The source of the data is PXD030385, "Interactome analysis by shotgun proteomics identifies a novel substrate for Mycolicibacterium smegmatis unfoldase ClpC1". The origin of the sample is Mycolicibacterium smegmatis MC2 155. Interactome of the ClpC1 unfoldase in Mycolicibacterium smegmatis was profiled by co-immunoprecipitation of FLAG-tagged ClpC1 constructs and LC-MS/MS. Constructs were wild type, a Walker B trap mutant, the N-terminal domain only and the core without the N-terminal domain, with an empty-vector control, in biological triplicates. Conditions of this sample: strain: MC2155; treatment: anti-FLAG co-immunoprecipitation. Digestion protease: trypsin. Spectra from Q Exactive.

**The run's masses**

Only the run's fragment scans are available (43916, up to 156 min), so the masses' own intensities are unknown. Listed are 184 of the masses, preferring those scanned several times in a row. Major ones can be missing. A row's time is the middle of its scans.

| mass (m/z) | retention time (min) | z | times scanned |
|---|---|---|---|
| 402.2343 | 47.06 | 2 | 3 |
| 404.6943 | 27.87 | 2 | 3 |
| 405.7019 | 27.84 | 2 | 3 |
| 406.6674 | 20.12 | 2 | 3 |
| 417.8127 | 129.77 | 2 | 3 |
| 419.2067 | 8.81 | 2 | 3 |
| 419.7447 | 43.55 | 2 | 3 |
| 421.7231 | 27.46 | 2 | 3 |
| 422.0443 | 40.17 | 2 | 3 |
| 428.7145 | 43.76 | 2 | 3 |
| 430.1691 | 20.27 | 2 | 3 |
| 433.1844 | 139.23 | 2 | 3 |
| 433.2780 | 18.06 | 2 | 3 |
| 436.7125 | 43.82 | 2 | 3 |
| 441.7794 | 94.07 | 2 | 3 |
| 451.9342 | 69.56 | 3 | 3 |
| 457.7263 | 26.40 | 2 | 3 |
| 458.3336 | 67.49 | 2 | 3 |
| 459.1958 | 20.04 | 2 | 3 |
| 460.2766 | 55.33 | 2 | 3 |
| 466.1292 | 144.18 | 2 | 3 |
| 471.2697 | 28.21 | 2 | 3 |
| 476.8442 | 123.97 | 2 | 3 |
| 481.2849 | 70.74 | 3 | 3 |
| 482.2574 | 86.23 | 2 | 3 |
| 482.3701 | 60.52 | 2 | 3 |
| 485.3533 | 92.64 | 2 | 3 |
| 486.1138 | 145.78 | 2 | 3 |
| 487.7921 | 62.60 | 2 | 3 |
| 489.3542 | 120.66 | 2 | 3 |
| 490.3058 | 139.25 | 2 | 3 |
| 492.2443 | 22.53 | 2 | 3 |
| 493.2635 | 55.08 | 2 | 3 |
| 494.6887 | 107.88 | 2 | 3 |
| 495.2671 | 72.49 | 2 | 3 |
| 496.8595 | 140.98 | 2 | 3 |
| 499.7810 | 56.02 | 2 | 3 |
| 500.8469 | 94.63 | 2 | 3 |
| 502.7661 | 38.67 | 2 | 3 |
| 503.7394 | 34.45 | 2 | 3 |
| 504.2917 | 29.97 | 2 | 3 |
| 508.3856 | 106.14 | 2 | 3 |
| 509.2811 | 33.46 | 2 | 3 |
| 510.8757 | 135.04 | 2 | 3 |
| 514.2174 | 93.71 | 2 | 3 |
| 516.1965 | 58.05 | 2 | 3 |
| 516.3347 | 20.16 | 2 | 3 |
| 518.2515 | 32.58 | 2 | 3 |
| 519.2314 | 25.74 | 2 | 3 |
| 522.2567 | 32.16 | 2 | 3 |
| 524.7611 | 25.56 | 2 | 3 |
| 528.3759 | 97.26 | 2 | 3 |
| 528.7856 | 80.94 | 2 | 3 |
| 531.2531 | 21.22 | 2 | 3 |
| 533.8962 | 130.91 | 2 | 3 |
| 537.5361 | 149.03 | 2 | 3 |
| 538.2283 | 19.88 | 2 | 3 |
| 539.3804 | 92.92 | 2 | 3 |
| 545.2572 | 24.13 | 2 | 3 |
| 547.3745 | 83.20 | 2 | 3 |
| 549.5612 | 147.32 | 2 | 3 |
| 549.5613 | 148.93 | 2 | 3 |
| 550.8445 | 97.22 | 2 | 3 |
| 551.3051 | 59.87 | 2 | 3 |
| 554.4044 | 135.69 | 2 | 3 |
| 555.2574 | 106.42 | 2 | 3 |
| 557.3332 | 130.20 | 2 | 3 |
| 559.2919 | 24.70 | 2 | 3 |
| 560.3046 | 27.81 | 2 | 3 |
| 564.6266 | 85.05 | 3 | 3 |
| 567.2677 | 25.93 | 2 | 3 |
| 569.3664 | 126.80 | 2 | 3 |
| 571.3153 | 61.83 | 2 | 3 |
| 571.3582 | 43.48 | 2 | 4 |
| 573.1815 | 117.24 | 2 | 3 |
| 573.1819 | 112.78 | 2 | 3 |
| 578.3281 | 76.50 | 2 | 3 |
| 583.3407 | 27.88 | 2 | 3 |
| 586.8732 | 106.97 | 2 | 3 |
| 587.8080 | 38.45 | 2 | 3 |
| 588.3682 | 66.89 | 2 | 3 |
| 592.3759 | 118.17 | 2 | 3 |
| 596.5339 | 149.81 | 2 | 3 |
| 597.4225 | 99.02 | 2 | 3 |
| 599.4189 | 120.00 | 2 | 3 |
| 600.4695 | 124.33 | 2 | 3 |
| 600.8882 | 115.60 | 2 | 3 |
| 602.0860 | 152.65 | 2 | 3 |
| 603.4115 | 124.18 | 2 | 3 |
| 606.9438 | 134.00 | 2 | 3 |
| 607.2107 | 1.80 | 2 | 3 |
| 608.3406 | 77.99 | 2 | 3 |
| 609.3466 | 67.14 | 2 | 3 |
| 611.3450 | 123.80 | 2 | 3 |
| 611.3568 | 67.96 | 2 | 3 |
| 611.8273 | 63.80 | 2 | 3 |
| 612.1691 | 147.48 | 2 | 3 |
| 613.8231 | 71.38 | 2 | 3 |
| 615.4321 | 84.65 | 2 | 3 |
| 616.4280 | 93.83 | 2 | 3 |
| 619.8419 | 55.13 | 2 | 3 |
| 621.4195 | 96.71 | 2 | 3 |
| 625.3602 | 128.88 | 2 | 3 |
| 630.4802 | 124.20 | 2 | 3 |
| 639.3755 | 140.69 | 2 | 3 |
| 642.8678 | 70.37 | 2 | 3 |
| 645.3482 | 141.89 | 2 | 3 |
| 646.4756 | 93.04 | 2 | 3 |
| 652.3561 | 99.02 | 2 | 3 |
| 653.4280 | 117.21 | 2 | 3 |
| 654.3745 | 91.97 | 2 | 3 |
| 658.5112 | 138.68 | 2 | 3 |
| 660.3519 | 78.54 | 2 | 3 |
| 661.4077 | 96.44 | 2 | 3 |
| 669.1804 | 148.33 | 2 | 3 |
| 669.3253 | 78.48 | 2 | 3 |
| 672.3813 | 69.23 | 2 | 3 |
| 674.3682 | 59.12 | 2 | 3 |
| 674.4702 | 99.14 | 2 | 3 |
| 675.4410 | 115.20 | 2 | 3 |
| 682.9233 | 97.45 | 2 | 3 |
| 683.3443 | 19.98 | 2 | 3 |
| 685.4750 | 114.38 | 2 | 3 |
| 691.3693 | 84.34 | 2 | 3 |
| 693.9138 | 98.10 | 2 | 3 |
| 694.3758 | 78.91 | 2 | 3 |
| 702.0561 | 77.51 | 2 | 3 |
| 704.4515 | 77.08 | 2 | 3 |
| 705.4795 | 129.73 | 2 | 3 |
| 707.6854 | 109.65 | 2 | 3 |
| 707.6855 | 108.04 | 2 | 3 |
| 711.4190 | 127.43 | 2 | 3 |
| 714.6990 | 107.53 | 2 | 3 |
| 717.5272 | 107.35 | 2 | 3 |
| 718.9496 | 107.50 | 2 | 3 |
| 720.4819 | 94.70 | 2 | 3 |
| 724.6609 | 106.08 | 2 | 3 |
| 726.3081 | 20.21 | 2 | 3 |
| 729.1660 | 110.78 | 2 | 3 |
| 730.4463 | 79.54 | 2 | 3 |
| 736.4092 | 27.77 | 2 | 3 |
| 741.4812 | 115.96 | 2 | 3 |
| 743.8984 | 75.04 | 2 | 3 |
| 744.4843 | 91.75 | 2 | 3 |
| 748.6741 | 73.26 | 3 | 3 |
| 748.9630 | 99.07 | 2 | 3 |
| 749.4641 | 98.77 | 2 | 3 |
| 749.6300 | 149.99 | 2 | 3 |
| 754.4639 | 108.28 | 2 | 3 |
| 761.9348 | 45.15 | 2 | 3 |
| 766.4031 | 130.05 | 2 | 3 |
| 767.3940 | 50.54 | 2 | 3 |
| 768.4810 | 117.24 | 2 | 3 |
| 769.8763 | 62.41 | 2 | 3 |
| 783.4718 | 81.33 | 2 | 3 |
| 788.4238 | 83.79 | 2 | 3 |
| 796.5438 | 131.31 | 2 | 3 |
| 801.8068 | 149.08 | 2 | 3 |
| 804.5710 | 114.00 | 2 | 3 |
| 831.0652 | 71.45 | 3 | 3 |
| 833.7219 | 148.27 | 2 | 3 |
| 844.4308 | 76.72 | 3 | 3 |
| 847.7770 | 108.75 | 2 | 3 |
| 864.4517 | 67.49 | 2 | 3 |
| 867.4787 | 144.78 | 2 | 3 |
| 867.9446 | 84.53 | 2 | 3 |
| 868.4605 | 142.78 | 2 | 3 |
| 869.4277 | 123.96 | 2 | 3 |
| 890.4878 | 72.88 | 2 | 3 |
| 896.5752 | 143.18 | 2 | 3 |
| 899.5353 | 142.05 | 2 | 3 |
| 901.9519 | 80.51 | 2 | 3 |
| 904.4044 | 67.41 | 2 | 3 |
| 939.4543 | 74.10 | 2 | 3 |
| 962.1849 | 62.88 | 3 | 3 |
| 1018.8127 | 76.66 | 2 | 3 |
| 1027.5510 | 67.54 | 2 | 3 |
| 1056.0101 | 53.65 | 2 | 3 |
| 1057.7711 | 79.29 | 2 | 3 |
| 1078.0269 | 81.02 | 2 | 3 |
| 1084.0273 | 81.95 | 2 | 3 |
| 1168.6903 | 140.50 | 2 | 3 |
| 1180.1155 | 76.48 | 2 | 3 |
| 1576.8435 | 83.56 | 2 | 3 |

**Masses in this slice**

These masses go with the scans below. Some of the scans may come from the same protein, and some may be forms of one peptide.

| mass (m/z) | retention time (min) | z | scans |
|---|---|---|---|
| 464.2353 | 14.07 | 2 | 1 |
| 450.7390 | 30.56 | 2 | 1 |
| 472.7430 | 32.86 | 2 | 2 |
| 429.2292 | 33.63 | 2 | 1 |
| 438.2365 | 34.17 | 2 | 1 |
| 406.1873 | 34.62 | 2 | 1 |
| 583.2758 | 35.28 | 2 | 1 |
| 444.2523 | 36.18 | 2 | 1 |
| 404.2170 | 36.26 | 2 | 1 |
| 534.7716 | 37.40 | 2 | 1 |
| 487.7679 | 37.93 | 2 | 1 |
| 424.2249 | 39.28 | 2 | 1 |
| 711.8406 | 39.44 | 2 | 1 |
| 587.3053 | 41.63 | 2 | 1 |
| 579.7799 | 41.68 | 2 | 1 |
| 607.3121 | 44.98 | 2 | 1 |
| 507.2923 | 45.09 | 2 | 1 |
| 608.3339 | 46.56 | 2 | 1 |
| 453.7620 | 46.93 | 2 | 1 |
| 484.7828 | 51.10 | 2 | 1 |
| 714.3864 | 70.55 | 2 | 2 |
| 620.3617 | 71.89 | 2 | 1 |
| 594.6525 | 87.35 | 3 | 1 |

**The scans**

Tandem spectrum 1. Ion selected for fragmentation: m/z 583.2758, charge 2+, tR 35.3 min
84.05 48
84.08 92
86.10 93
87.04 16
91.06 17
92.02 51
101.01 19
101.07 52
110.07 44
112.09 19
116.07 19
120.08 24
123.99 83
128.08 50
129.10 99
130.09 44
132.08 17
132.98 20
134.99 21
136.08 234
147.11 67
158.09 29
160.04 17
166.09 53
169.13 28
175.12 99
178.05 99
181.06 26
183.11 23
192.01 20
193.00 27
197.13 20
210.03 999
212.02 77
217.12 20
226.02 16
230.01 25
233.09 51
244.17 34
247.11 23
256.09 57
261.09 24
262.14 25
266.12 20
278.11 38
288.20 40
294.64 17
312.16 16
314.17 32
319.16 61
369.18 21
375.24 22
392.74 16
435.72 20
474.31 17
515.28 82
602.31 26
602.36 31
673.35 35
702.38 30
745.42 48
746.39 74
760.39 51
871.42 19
Candidates:
#1 YNQSASPVGDK	90%
Peak annotations: y1 at 147.11 | y2 at 262.14 | y3 at 319.16 | y5 at 515.28 | y6 at 602.31 | y7 at 673.35 | y8 at 760.39 | b2 at 278.11 | y1-18 at 129.10 | y1-17 at 130.09 | y9-17 at 871.42 | y9-18^2+ at 435.72 | b2-17 at 261.09 | imm(Q-17) at 84.05 | imm(K-17) at 84.08 | imm(Q) at 101.07 | imm(Y) at 136.08

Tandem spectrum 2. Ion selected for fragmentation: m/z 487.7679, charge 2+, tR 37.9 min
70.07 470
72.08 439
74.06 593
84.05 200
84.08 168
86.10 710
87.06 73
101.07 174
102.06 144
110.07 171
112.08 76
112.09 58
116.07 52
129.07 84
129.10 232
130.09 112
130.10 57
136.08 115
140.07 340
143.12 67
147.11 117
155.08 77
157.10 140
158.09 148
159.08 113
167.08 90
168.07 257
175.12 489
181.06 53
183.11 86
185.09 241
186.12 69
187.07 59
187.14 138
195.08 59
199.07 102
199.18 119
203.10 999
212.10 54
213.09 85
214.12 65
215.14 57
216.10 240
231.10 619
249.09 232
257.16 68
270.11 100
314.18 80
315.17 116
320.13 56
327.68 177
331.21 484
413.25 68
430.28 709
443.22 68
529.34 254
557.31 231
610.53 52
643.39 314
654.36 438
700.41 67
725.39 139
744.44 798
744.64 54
Candidates:
#1 TETNVVGVR	99%
Peak annotations: y1 at 175.12 | y3 at 331.21 | y4 at 430.28 | y5 at 529.34 | y6 at 643.39 | y7 at 744.44 | b2 at 231.10 | y1-17 at 158.09 | y2-17 at 257.16 | y3-17 at 314.18 | y4-17 at 413.25 | b2-18 at 213.09 | a1 at 74.06 | a2 at 203.10 | int(VG-28) at 129.10 | int(VG) at 157.10 | int(NV-28) at 186.12 | int(NV) at 214.12 | int(TN) at 216.10 | int(TNV) at 315.17 | imm(V) at 72.08 | imm(E-18) at 84.05 | imm(N) at 87.06 | imm(E) at 102.06 | imm(R-17) at 112.09

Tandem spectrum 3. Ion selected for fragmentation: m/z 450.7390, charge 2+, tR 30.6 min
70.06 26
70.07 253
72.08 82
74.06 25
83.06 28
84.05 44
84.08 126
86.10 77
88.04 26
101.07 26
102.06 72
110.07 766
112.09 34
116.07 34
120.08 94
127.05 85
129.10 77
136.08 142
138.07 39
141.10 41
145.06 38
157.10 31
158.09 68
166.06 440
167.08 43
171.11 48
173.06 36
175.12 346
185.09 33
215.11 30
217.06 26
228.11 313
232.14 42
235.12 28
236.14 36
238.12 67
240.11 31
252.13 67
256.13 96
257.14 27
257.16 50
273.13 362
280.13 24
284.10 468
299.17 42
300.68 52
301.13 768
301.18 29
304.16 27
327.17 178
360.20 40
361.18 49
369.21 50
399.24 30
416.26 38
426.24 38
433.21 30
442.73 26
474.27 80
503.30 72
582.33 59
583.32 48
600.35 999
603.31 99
Candidates:
#1 YHPSAAVR	98%
Peak annotations: y1 at 175.12 | y4 at 416.26 | y5 at 503.30 | y6 at 600.35 | y6^2+ at 300.68 | y7^2+ at 369.21 | b2 at 301.13 | y1-17 at 158.09 | y2-17 at 257.16 | y4-17 at 399.24 | y6-18 at 582.33 | y6-17 at 583.32 | y7-18^2+ at 360.20 | a2 at 273.13 | int(PS-28) at 157.10 | int(PS-18) at 167.08 | int(AV) at 171.11 | int(PS) at 185.09 | int(HP) at 235.12 | int(PSA-18) at 238.12 | int(PSA) at 256.13 | int(PSAA) at 327.17 | int(PSAAV) at 426.24 | imm(P) at 70.07 | imm(V) at 72.08 | imm(H) at 110.07 | imm(R-17) at 112.09 | imm(Y) at 136.08

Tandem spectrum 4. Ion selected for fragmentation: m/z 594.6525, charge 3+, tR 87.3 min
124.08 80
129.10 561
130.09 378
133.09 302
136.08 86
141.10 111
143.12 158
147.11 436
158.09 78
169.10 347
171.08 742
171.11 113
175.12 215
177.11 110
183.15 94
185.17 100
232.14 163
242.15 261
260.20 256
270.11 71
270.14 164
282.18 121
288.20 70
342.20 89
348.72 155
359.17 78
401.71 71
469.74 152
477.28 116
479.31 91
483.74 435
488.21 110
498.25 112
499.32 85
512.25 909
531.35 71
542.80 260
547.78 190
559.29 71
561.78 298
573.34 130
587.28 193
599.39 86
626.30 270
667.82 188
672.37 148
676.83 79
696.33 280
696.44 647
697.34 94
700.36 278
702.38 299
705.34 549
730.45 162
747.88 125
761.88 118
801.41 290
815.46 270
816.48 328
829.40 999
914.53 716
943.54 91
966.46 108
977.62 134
Candidates:
#1 SDREVLEHGVETGIIK	99%
Peak annotations: y1 at 147.11 | y2 at 260.20 | y5 at 531.35 | y8 at 816.48 | y9^2+ at 477.28 | b3 at 359.17 | b4 at 488.21 | b5 at 587.28 | b6 at 700.36 | b7 at 829.40 | b8 at 966.46 | b8^2+ at 483.74 | b9^2+ at 512.25 | b10^2+ at 561.78 | b11^2+ at 626.30 | b12^2+ at 676.83 | b13^2+ at 705.34 | b14^2+ at 761.88 | y1-18 at 129.10 | y1-17 at 130.09 | b12-18^2+ at 667.82 | b13-18^2+ at 696.33 | a5 at 559.29 | a6 at 672.37 | a7 at 801.41 | int(GI-28) at 143.12 | int(GI) at 171.11 | int(EVL) at 342.20

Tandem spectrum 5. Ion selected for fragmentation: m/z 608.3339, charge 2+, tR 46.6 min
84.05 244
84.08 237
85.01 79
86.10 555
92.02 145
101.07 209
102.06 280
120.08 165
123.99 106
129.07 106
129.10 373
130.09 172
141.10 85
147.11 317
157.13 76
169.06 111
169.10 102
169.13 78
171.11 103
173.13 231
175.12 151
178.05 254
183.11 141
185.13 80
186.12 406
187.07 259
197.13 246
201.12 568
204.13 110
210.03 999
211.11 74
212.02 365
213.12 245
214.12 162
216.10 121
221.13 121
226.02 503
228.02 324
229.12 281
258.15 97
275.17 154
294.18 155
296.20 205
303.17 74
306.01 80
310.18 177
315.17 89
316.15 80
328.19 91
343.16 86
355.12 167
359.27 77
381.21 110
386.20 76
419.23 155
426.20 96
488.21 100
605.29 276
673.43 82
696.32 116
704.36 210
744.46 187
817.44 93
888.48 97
Candidates:
#1 EVVALVGESGAGK	99%
Peak annotations: y1 at 147.11 | y2 at 204.13 | y3 at 275.17 | y5 at 419.23 | y7 at 605.29 | y8 at 704.36 | y9 at 817.44 | y10 at 888.48 | b2 at 229.12 | b3 at 328.19 | y1-18 at 129.10 | y1-17 at 130.09 | y2-18 at 186.12 | y3-17 at 258.15 | y4-17 at 315.17 | b2-18 at 211.11 | b3-18 at 310.18 | b4-18 at 381.21 | a1 at 102.06 | a2 at 201.12 | int(SGA) at 216.10 | imm(E-18) at 84.05 | imm(K-17) at 84.08 | imm(L/I) at 86.10

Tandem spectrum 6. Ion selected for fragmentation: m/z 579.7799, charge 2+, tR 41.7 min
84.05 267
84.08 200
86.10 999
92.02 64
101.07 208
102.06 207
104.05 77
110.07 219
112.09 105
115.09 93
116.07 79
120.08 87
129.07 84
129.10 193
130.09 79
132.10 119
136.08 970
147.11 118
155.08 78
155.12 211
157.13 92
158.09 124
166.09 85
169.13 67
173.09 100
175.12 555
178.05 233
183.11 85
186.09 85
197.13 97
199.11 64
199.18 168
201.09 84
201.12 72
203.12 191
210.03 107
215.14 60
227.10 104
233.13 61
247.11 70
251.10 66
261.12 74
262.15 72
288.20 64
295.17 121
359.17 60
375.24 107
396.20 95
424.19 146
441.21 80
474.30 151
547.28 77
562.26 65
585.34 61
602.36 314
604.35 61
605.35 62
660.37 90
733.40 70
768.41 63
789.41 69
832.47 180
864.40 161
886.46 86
Candidates:
#1 GGATHPGTGQYL	90%
Peak annotations: y1 at 132.10 | y2 at 295.17 | b3 at 186.09 | b5 at 424.19 | b6^2+ at 261.12 | b10 at 864.40 | a3 at 158.09 | a5 at 396.20 | int(PGTGQ) at 441.21 | imm(Q-17) at 84.05 | imm(L/I) at 86.10 | imm(Q) at 101.07 | imm(H) at 110.07 | imm(Y) at 136.08

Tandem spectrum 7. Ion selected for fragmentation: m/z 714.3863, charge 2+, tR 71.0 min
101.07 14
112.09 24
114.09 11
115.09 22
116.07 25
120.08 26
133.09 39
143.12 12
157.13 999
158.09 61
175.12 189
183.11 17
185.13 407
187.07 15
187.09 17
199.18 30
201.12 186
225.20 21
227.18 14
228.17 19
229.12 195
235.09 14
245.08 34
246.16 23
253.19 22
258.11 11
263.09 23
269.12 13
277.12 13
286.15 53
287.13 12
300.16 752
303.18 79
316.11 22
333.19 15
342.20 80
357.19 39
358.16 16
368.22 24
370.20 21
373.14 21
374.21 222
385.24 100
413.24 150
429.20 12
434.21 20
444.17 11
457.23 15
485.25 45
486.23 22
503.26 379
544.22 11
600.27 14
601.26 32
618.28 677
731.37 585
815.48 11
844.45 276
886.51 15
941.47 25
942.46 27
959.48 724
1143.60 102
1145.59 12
Candidates:
#1 DALNQAQQIISAR	98%
Peak annotations: y1 at 175.12 | y2 at 246.16 | y3 at 333.19 | y7 at 815.48 | y8 at 886.51 | b2 at 187.07 | b3 at 300.16 | y1-17 at 158.09 | imm(Q) at 101.07 | imm(R-17) at 112.09

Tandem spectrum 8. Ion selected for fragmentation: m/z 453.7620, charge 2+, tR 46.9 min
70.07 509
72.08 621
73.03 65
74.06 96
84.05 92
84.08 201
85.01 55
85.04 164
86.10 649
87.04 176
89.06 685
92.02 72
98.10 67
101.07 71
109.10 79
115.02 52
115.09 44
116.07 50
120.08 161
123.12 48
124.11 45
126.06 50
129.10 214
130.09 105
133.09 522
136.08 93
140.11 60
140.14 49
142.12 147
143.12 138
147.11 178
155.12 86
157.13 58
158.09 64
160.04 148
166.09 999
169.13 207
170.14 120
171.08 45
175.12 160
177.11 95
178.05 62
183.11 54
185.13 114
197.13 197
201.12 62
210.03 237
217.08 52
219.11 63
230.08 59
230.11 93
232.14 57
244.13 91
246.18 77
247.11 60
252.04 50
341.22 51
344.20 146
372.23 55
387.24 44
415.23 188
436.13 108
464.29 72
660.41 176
Candidates:
#1 VM[+15.9949]PVFAVK	98%
Peak annotations: y1 at 147.11 | y2 at 246.18 | y4 at 464.29 | y6 at 660.41 | b2 at 247.11 | y1-18 at 129.10 | y1-17 at 130.09 | b2-64 at 183.11 | a2 at 219.11 | int(PVF) at 344.20 | int(PVFA) at 415.23 | imm(P) at 70.07 | imm(V) at 72.08 | imm(K-17) at 84.08 | imm(F) at 120.08

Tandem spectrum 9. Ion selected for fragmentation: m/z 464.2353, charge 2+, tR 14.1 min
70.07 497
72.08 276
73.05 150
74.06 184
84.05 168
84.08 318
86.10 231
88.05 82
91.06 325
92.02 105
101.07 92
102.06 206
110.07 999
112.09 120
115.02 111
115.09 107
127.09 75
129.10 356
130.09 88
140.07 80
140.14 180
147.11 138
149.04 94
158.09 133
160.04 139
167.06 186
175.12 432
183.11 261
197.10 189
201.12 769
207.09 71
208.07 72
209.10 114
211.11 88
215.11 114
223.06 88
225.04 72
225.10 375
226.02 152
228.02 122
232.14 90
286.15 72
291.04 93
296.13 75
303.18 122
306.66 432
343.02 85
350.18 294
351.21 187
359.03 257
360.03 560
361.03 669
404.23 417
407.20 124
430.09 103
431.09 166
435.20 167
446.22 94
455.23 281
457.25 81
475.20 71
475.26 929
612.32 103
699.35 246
Candidates:
#1 EVSHATAGR	99%
Peak annotations: y1 at 175.12 | y2 at 232.14 | y3 at 303.18 | y4 at 404.23 | y5 at 475.26 | y6 at 612.32 | y6^2+ at 306.66 | y7 at 699.35 | y7^2+ at 350.18 | y1-17 at 158.09 | y2-17 at 215.11 | y3-17 at 286.15 | y5-18 at 457.25 | b2-18 at 211.11 | b4-18 at 435.20 | a1 at 102.06 | a2 at 201.12 | precursor-18^2+ at 455.23 | int(SH-28) at 197.10 | int(SH-18) at 207.09 | int(HA) at 209.10 | int(SH) at 225.10 | int(SHA) at 296.13 | imm(V) at 72.08 | imm(T) at 74.06 | imm(E-18) at 84.05 | imm(H) at 110.07 | imm(R-17) at 112.09

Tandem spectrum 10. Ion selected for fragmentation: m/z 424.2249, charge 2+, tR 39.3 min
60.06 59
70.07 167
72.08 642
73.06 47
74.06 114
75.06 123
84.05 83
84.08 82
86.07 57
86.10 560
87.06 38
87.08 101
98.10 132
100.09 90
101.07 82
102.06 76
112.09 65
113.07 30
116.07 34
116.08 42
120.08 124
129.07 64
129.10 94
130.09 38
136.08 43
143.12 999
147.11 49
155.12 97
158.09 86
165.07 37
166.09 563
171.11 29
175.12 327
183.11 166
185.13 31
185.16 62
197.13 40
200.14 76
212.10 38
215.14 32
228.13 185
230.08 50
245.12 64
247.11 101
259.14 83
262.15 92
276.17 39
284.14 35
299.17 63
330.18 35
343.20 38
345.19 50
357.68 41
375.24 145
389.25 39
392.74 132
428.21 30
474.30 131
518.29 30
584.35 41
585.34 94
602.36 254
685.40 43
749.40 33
Candidates: unidentified

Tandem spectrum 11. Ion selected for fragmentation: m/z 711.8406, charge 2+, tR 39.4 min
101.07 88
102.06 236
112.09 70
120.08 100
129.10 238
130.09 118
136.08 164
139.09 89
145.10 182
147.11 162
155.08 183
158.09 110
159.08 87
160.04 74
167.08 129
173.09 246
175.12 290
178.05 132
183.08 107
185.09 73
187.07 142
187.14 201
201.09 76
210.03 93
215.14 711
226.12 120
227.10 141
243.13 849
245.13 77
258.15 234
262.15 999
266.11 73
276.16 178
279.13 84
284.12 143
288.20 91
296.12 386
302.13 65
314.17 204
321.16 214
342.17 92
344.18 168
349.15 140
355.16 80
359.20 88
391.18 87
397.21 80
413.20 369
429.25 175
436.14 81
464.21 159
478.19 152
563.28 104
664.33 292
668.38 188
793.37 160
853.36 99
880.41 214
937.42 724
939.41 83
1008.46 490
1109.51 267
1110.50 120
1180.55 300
Candidates:
#1 LEATAGSETVSDSR	99%
Peak annotations: y1 at 175.12 | y2 at 262.15 | y4 at 464.21 | y5 at 563.28 | y6 at 664.33 | y7 at 793.37 | y8 at 880.41 | y9 at 937.42 | y10 at 1008.46 | y11 at 1109.51 | y12 at 1180.55 | b2 at 243.13 | b3 at 314.17 | y1-17 at 158.09 | y2-17 at 245.13 | b4-18 at 397.21 | a2 at 215.14 | int(AT-28) at 145.10 | int(AT-18) at 155.08 | int(AT) at 173.09 | int(EA-18) at 183.08 | int(EA) at 201.09 | int(EAT-18) at 284.12 | int(EAT) at 302.13 | imm(E) at 102.06 | imm(R-17) at 112.09

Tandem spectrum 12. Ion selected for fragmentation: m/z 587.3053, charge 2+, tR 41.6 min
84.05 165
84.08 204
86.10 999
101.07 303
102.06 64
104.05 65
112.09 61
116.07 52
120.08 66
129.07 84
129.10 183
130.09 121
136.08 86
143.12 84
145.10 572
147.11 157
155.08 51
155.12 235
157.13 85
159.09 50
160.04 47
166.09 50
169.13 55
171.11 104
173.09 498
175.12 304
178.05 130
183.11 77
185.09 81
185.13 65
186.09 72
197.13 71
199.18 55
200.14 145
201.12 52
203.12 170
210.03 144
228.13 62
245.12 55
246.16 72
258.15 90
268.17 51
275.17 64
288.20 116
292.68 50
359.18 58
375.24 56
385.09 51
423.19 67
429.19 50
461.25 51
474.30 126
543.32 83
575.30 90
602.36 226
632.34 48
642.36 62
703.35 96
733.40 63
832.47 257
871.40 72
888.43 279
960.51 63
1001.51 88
Candidates:
#1 TALGQQNWQK	99%
Peak annotations: y1 at 147.11 | y2 at 275.17 | y3 at 461.25 | y4 at 575.30 | y5 at 703.35 | y7 at 888.43 | y8 at 1001.51 | b2 at 173.09 | y1-18 at 129.10 | y1-17 at 130.09 | y2-17 at 258.15 | y7-17 at 871.40 | b2-18 at 155.08 | b3-18 at 268.17 | a2 at 145.10 | int(LG-28) at 143.12 | int(AL-28) at 157.13 | int(LG) at 171.11 | int(AL) at 185.13 | int(GQ) at 186.09 | int(QNW) at 429.19 | imm(Q-17) at 84.05 | imm(K-17) at 84.08 | imm(L/I) at 86.10 | imm(Q) at 101.07 | imm(W) at 159.09

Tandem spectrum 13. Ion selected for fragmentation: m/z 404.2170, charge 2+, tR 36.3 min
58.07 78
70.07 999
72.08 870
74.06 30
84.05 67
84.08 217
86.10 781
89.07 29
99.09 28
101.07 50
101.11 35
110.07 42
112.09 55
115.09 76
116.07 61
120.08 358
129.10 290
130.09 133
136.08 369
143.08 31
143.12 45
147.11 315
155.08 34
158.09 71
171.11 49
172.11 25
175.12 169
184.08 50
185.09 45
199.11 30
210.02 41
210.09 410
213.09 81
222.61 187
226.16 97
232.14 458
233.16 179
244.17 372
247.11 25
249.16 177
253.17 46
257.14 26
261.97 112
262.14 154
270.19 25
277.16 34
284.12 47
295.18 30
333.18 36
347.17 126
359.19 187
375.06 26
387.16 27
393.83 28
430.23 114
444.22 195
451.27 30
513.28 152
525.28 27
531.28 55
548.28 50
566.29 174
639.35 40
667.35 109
Candidates:
#1 LYTPADK	98%
Peak annotations: y1 at 147.11 | y2 at 262.14 | y3 at 333.18 | y4 at 430.23 | y5 at 531.28 | b2 at 277.16 | y1-18 at 129.10 | y1-17 at 130.09 | a2 at 249.16 | int(PAD) at 284.12 | imm(P) at 70.07 | imm(T) at 74.06 | imm(K-17) at 84.08 | imm(L/I) at 86.10 | imm(K) at 101.11 | imm(Y) at 136.08

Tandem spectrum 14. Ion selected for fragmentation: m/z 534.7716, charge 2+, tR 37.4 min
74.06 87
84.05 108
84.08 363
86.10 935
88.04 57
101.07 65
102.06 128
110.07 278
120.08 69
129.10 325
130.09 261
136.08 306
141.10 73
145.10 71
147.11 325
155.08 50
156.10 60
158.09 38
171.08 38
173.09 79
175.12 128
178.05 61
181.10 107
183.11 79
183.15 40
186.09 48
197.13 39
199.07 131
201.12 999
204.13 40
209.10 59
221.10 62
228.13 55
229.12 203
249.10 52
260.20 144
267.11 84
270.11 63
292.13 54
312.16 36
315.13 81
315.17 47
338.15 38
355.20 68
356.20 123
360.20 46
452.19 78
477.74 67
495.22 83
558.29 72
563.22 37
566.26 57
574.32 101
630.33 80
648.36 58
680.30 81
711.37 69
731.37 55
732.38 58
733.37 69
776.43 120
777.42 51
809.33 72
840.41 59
Candidates:
#1 DIEHANELK	99%
Peak annotations: y1 at 147.11 | y2 at 260.20 | y5 at 574.32 | y6 at 711.37 | y6^2+ at 356.20 | y7 at 840.41 | b2 at 229.12 | b4 at 495.22 | b5 at 566.26 | b6 at 680.30 | b7 at 809.33 | y1-18 at 129.10 | y1-17 at 130.09 | a1 at 88.04 | a2 at 201.12 | int(AN-28) at 158.09 | int(AN) at 186.09 | int(HA) at 209.10 | int(EH-18) at 249.10 | int(EH) at 267.11 | int(ANE) at 315.13 | int(EHA) at 338.15 | int(EHAN) at 452.19 | imm(E-18) at 84.05 | imm(K-17) at 84.08 | imm(L/I) at 86.10 | imm(E) at 102.06 | imm(H) at 110.07

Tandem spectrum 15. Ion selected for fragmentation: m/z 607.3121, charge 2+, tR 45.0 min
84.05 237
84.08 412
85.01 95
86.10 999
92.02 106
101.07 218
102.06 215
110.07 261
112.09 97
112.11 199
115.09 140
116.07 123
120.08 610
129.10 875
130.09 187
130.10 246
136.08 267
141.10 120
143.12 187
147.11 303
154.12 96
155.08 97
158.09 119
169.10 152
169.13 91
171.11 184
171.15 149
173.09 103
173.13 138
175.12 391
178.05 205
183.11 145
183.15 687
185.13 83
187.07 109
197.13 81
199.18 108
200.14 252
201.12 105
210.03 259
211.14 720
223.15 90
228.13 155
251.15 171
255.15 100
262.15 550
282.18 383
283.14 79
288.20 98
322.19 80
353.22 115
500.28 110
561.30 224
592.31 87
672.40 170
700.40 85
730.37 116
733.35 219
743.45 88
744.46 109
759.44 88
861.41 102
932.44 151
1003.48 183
Candidates:
#1 [+26.0157]-LAAAQGDAIDSR	85%
Peak annotations: y1 at 175.12 | y2 at 262.15 | y5 at 561.30 | y7 at 733.35 | y8 at 861.41 | y9 at 932.44 | y10 at 1003.48 | b2 at 211.14 | b3 at 282.18 | b4 at 353.22 | y1-17 at 158.09 | a1 at 112.11 | a2 at 183.15 | imm(Q-17) at 84.05 | imm(L/I) at 86.10 | imm(Q) at 101.07 | imm(R-17) at 112.09

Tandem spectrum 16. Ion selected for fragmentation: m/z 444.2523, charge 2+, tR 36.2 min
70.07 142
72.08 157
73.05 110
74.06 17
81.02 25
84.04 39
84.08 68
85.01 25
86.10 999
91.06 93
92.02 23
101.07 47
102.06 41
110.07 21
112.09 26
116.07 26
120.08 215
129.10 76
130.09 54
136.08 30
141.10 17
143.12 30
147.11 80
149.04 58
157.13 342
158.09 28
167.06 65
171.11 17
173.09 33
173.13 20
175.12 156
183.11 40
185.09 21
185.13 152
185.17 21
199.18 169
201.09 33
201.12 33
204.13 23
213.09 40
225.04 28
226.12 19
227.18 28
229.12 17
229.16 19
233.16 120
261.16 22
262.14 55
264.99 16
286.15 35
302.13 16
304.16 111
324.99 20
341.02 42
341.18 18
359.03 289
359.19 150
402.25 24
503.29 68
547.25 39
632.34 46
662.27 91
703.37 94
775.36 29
Candidates:
#1 ALAETVQR	99%
Peak annotations: y1 at 175.12 | y3 at 402.25 | y4 at 503.29 | y5 at 632.34 | y6 at 703.37 | b2 at 185.13 | y1-17 at 158.09 | y2-17 at 286.15 | a2 at 157.13 | int(AE-28) at 173.09 | int(TV-28) at 173.13 | int(TV-18) at 183.11 | int(AE) at 201.09 | int(TV) at 201.12 | int(AET) at 302.13 | imm(V) at 72.08 | imm(T) at 74.06 | imm(E-18) at 84.04 | imm(L/I) at 86.10 | imm(Q) at 101.07 | imm(E) at 102.06 | imm(R-17) at 112.09

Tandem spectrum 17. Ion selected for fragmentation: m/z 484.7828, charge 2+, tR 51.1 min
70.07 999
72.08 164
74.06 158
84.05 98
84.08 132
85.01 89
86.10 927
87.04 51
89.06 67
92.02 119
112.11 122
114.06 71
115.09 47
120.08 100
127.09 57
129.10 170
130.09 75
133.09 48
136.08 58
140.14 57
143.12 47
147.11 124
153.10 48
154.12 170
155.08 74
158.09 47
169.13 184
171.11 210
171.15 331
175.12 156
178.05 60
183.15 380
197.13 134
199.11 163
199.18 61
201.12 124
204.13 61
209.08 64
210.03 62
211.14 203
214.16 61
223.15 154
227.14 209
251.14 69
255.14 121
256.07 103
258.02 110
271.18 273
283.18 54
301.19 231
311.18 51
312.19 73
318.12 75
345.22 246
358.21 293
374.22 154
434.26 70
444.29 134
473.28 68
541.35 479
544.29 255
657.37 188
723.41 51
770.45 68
Candidates:
#1 TPIIWGPGK	99%
Peak annotations: y1 at 147.11 | y2 at 204.13 | y3 at 301.19 | y4 at 358.21 | y5 at 544.29 | y6 at 657.37 | y7 at 770.45 | y8^2+ at 434.26 | b2 at 199.11 | b3 at 312.19 | y1-18 at 129.10 | y1-17 at 130.09 | y3-18 at 283.18 | a1 at 74.06 | a2 at 171.11 | imm(P) at 70.07 | imm(K-17) at 84.08 | imm(L/I) at 86.10

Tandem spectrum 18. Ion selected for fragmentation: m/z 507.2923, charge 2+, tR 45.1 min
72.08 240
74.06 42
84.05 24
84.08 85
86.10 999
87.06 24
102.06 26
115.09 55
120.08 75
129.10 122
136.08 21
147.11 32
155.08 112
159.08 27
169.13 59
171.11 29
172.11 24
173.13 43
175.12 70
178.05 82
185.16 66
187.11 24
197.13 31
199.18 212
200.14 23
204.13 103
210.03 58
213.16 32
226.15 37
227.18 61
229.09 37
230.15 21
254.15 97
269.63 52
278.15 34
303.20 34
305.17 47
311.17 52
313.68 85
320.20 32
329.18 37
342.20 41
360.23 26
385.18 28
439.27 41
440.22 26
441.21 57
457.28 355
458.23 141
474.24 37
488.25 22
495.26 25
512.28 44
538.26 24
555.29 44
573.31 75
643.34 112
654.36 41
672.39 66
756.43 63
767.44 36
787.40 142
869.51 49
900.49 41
Candidates:
#1 ILDVVNNAR	99%
Peak annotations: y1 at 175.12 | y4 at 474.24 | y5 at 573.31 | y6 at 672.39 | y7 at 787.40 | y8 at 900.49 | b2 at 227.18 | b3 at 342.20 | a2 at 199.18 | int(NN) at 229.09 | imm(V) at 72.08 | imm(L/I) at 86.10 | imm(N) at 87.06

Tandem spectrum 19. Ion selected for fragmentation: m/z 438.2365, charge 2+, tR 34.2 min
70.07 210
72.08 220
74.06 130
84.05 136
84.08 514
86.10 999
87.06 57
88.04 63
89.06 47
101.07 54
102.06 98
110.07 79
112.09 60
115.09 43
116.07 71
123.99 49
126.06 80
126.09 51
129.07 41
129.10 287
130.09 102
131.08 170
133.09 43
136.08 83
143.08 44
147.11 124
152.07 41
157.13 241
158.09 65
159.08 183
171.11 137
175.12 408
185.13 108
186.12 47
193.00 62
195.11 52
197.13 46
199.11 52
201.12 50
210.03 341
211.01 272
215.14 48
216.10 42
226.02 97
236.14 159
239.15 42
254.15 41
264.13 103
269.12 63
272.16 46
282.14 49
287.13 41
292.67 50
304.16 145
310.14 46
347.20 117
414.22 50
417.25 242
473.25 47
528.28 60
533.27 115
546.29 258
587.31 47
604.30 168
Candidates:
#1 SALAADATR	80%
#2 SALESVNR	5%
Different peptides fit this precursor.
Peak annotations (top candidate): y1 at 175.12 | y3 at 347.20 | y5 at 533.27 | y6 at 604.30 | b2 at 159.08 | b3 at 272.16 | y1-17 at 158.09 | b3-18 at 254.15 | a2 at 131.08 | imm(T) at 74.06 | imm(L/I) at 86.10 | imm(D) at 88.04 | imm(R-17) at 112.09

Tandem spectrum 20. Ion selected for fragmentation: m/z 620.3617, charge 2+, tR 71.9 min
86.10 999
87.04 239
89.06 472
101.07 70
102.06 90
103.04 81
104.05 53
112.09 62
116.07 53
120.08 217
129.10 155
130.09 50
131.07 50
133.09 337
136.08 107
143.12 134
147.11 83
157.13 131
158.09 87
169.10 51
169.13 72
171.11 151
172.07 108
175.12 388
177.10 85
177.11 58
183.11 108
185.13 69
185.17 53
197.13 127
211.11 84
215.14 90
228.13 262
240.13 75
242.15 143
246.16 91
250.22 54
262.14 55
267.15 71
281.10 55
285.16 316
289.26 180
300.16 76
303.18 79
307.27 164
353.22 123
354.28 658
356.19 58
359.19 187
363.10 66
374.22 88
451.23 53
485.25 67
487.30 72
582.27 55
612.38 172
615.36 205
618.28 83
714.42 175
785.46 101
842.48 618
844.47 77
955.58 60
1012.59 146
Candidates:
#1 LNGLGAVQQIAR	99%
Peak annotations: y1 at 175.12 | y2 at 246.16 | y4 at 487.30 | y5 at 615.36 | y6 at 714.42 | y7 at 785.46 | y8 at 842.48 | y9 at 955.58 | y10 at 1012.59 | b2 at 228.13 | b3 at 285.16 | y1-17 at 158.09 | b2-17 at 211.11 | b3-18 at 267.15 | int(LGA) at 242.15 | int(VQQ) at 356.19 | imm(L/I) at 86.10 | imm(Q) at 101.07 | imm(R-17) at 112.09

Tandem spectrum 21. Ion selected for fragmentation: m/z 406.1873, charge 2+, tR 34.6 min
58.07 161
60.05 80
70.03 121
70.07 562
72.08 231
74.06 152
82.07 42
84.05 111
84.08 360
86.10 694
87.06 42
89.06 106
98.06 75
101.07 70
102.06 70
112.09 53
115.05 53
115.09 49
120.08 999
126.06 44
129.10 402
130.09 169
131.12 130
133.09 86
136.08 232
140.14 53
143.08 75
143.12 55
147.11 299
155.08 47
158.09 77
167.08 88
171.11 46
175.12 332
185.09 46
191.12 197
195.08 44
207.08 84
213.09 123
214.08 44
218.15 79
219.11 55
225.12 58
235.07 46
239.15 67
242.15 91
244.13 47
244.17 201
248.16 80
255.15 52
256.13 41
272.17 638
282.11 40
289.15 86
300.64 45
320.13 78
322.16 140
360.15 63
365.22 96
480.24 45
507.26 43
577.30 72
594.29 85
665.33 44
Candidates:
#1 M[+15.9949]SPDFAK	99%
Peak annotations: y1 at 147.11 | y2 at 218.15 | y3 at 365.22 | y4 at 480.24 | y5 at 577.30 | y5^2+ at 289.15 | b2 at 235.07 | y1-18 at 129.10 | y1-17 at 130.09 | a2 at 207.08 | int(PDF) at 360.15 | imm(S) at 60.05 | imm(P) at 70.07 | imm(K-17) at 84.08 | imm(F) at 120.08

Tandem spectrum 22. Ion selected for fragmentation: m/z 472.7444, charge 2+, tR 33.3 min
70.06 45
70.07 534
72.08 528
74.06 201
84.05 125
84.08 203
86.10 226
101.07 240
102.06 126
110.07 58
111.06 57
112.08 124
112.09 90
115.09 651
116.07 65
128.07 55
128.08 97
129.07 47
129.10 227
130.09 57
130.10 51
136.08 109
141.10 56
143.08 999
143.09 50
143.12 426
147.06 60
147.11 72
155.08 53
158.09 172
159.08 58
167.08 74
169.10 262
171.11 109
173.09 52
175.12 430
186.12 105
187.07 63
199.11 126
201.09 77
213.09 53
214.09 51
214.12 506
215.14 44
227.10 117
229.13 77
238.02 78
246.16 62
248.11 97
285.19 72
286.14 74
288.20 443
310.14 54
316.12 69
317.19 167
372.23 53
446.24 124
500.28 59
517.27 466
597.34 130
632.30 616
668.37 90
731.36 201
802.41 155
Candidates:
#1 AAAVDAEAAR	99%
Peak annotations: y1 at 175.12 | y2 at 246.16 | y3 at 317.19 | y4 at 446.24 | y5 at 517.27 | y6 at 632.30 | y7 at 731.36 | y8 at 802.41 | b2 at 143.08 | b3 at 214.12 | y1-17 at 158.09 | y2-17 at 229.13 | a2 at 115.09 | a3 at 186.12 | int(AV-28) at 143.12 | int(DA-28) at 159.08 | int(AV) at 171.11 | int(AE-28) at 173.09 | int(DA) at 187.07 | int(AE) at 201.09 | int(AVD) at 286.14 | int(DAE) at 316.12 | imm(V) at 72.08 | imm(E-18) at 84.05 | imm(E) at 102.06 | imm(R-17) at 112.09

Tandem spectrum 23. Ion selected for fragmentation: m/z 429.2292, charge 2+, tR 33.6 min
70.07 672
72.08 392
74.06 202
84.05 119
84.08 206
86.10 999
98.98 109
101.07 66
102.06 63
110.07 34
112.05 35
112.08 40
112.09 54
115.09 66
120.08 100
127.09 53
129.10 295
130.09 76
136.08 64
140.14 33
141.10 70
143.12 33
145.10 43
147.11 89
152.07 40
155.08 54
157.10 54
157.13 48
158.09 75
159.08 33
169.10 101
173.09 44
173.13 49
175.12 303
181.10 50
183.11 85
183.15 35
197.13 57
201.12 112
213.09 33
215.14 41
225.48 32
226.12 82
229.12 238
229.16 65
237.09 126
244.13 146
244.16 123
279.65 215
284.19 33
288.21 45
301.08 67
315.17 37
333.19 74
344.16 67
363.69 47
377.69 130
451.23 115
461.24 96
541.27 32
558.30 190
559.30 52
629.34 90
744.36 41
Candidates:
#1 LDAPQGTR	99%
Peak annotations: y1 at 175.12 | y3 at 333.19 | y4 at 461.24 | y5 at 558.30 | y5^2+ at 279.65 | y6 at 629.34 | y6^2+ at 315.17 | y7 at 744.36 | b2 at 229.12 | y1-17 at 158.09 | y5-17 at 541.27 | a2 at 201.12 | int(AP-28) at 141.10 | int(GT) at 159.08 | int(AP) at 169.10 | int(PQ) at 226.12 | imm(P) at 70.07 | imm(T) at 74.06 | imm(Q-17) at 84.05 | imm(L/I) at 86.10 | imm(Q) at 101.07 | imm(R-17) at 112.09

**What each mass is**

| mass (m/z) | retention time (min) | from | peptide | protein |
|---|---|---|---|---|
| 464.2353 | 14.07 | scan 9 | EVSHATAGR | secD |
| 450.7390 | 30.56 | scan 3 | YHPSAAVR | Cytochrome bc1 complex cytochrome b subunit (A0R052) |
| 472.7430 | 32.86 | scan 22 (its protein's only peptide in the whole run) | AAAVDAEAAR | hemA (rests on one peptide) |
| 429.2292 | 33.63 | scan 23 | LDAPQGTR | oppD |
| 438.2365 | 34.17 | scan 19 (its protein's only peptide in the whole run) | SALAADATR (uncertain) | Uncharacterized protein (I7F7X8), if the peptide is right (rests on one peptide) |
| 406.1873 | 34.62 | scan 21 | M[+15.9949]SPDFAK | Cytochrome bc1 complex cytochrome b subunit (A0R052) |
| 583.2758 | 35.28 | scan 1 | YNQSASPVGDK | von Willebrand factor, type A (I7GBT4) |
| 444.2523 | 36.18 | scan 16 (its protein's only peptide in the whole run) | ALAETVQR | uvrC (rests on one peptide) |
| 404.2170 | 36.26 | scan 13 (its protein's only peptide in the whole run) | LYTPADK | Cell envelope protein (I7G4J4) (rests on one peptide) |
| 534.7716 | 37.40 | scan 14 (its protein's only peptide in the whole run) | DIEHANELK | rplI (rests on one peptide) |
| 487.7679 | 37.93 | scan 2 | TETNVVGVR | Cytochrome bc1 complex cytochrome b subunit (A0R052) |
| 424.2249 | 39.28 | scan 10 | unlabelled | - |
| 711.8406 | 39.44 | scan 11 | LEATAGSETVSDSR | von Willebrand factor, type A (I7GBT4) |
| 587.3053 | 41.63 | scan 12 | TALGQQNWQK | von Willebrand factor, type A (I7GBT4) |
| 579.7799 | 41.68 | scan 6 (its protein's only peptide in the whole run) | GGATHPGTGQYL | bpa (rests on one peptide) |
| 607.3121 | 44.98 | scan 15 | [+26.0157]-LAAAQGDAIDSR | Cytochrome bc1 complex cytochrome b subunit (A0R052) |
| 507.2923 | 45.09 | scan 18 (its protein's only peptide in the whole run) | ILDVVNNAR | Transcriptional regulator, PadR family protein (A0R5K8) (rests on one peptide) |
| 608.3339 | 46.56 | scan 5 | EVVALVGESGAGK | oppD |
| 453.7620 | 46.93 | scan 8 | VM[+15.9949]PVFAVK | Cytochrome bc1 complex cytochrome b subunit (A0R052) |
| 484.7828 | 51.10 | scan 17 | TPIIWGPGK | Transmembrane phospholipid biosynthesis bifunctional enzyme plsC: L-3-phosphoserine phosphatase + 1-acyl-sn-glycerol-3-phosphate acyltransferase (I7GDY7) |
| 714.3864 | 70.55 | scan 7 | DALNQAQQIISAR | secD |
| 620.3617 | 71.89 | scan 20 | LNGLGAVQQIAR | secD |
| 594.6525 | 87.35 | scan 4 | SDREVLEHGVETGIIK | Cytochrome bc1 complex cytochrome b subunit (A0R052) |

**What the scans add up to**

- Scans 1, 11 and 12: 3 peptides of von Willebrand factor, type A (MSMEI_3556, I7GBT4). These scans cover residues 265-275, 319-332 and 349-358 of its 762 residues.
- Scans 2, 3, 4, 8, 15 and 21: 6 peptides of Cytochrome bc1 complex cytochrome b subunit (MSMEG_4263, A0R052). These scans cover residues 1-27, 244-260 and 436-451 of its 546 residues.
- Scans 5 and 23: 2 peptides of ABC transporter, ATP-binding protein OppD (oppD, A0R260). These scans cover residues 35-47 and 261-268 of its 614 residues.
- Scans 7, 9 and 20: 3 peptides of Protein translocase subunit SecD (secD, A0QWJ2). These scans cover residues 65-77, 596-607 and 611-619 of its 620 residues.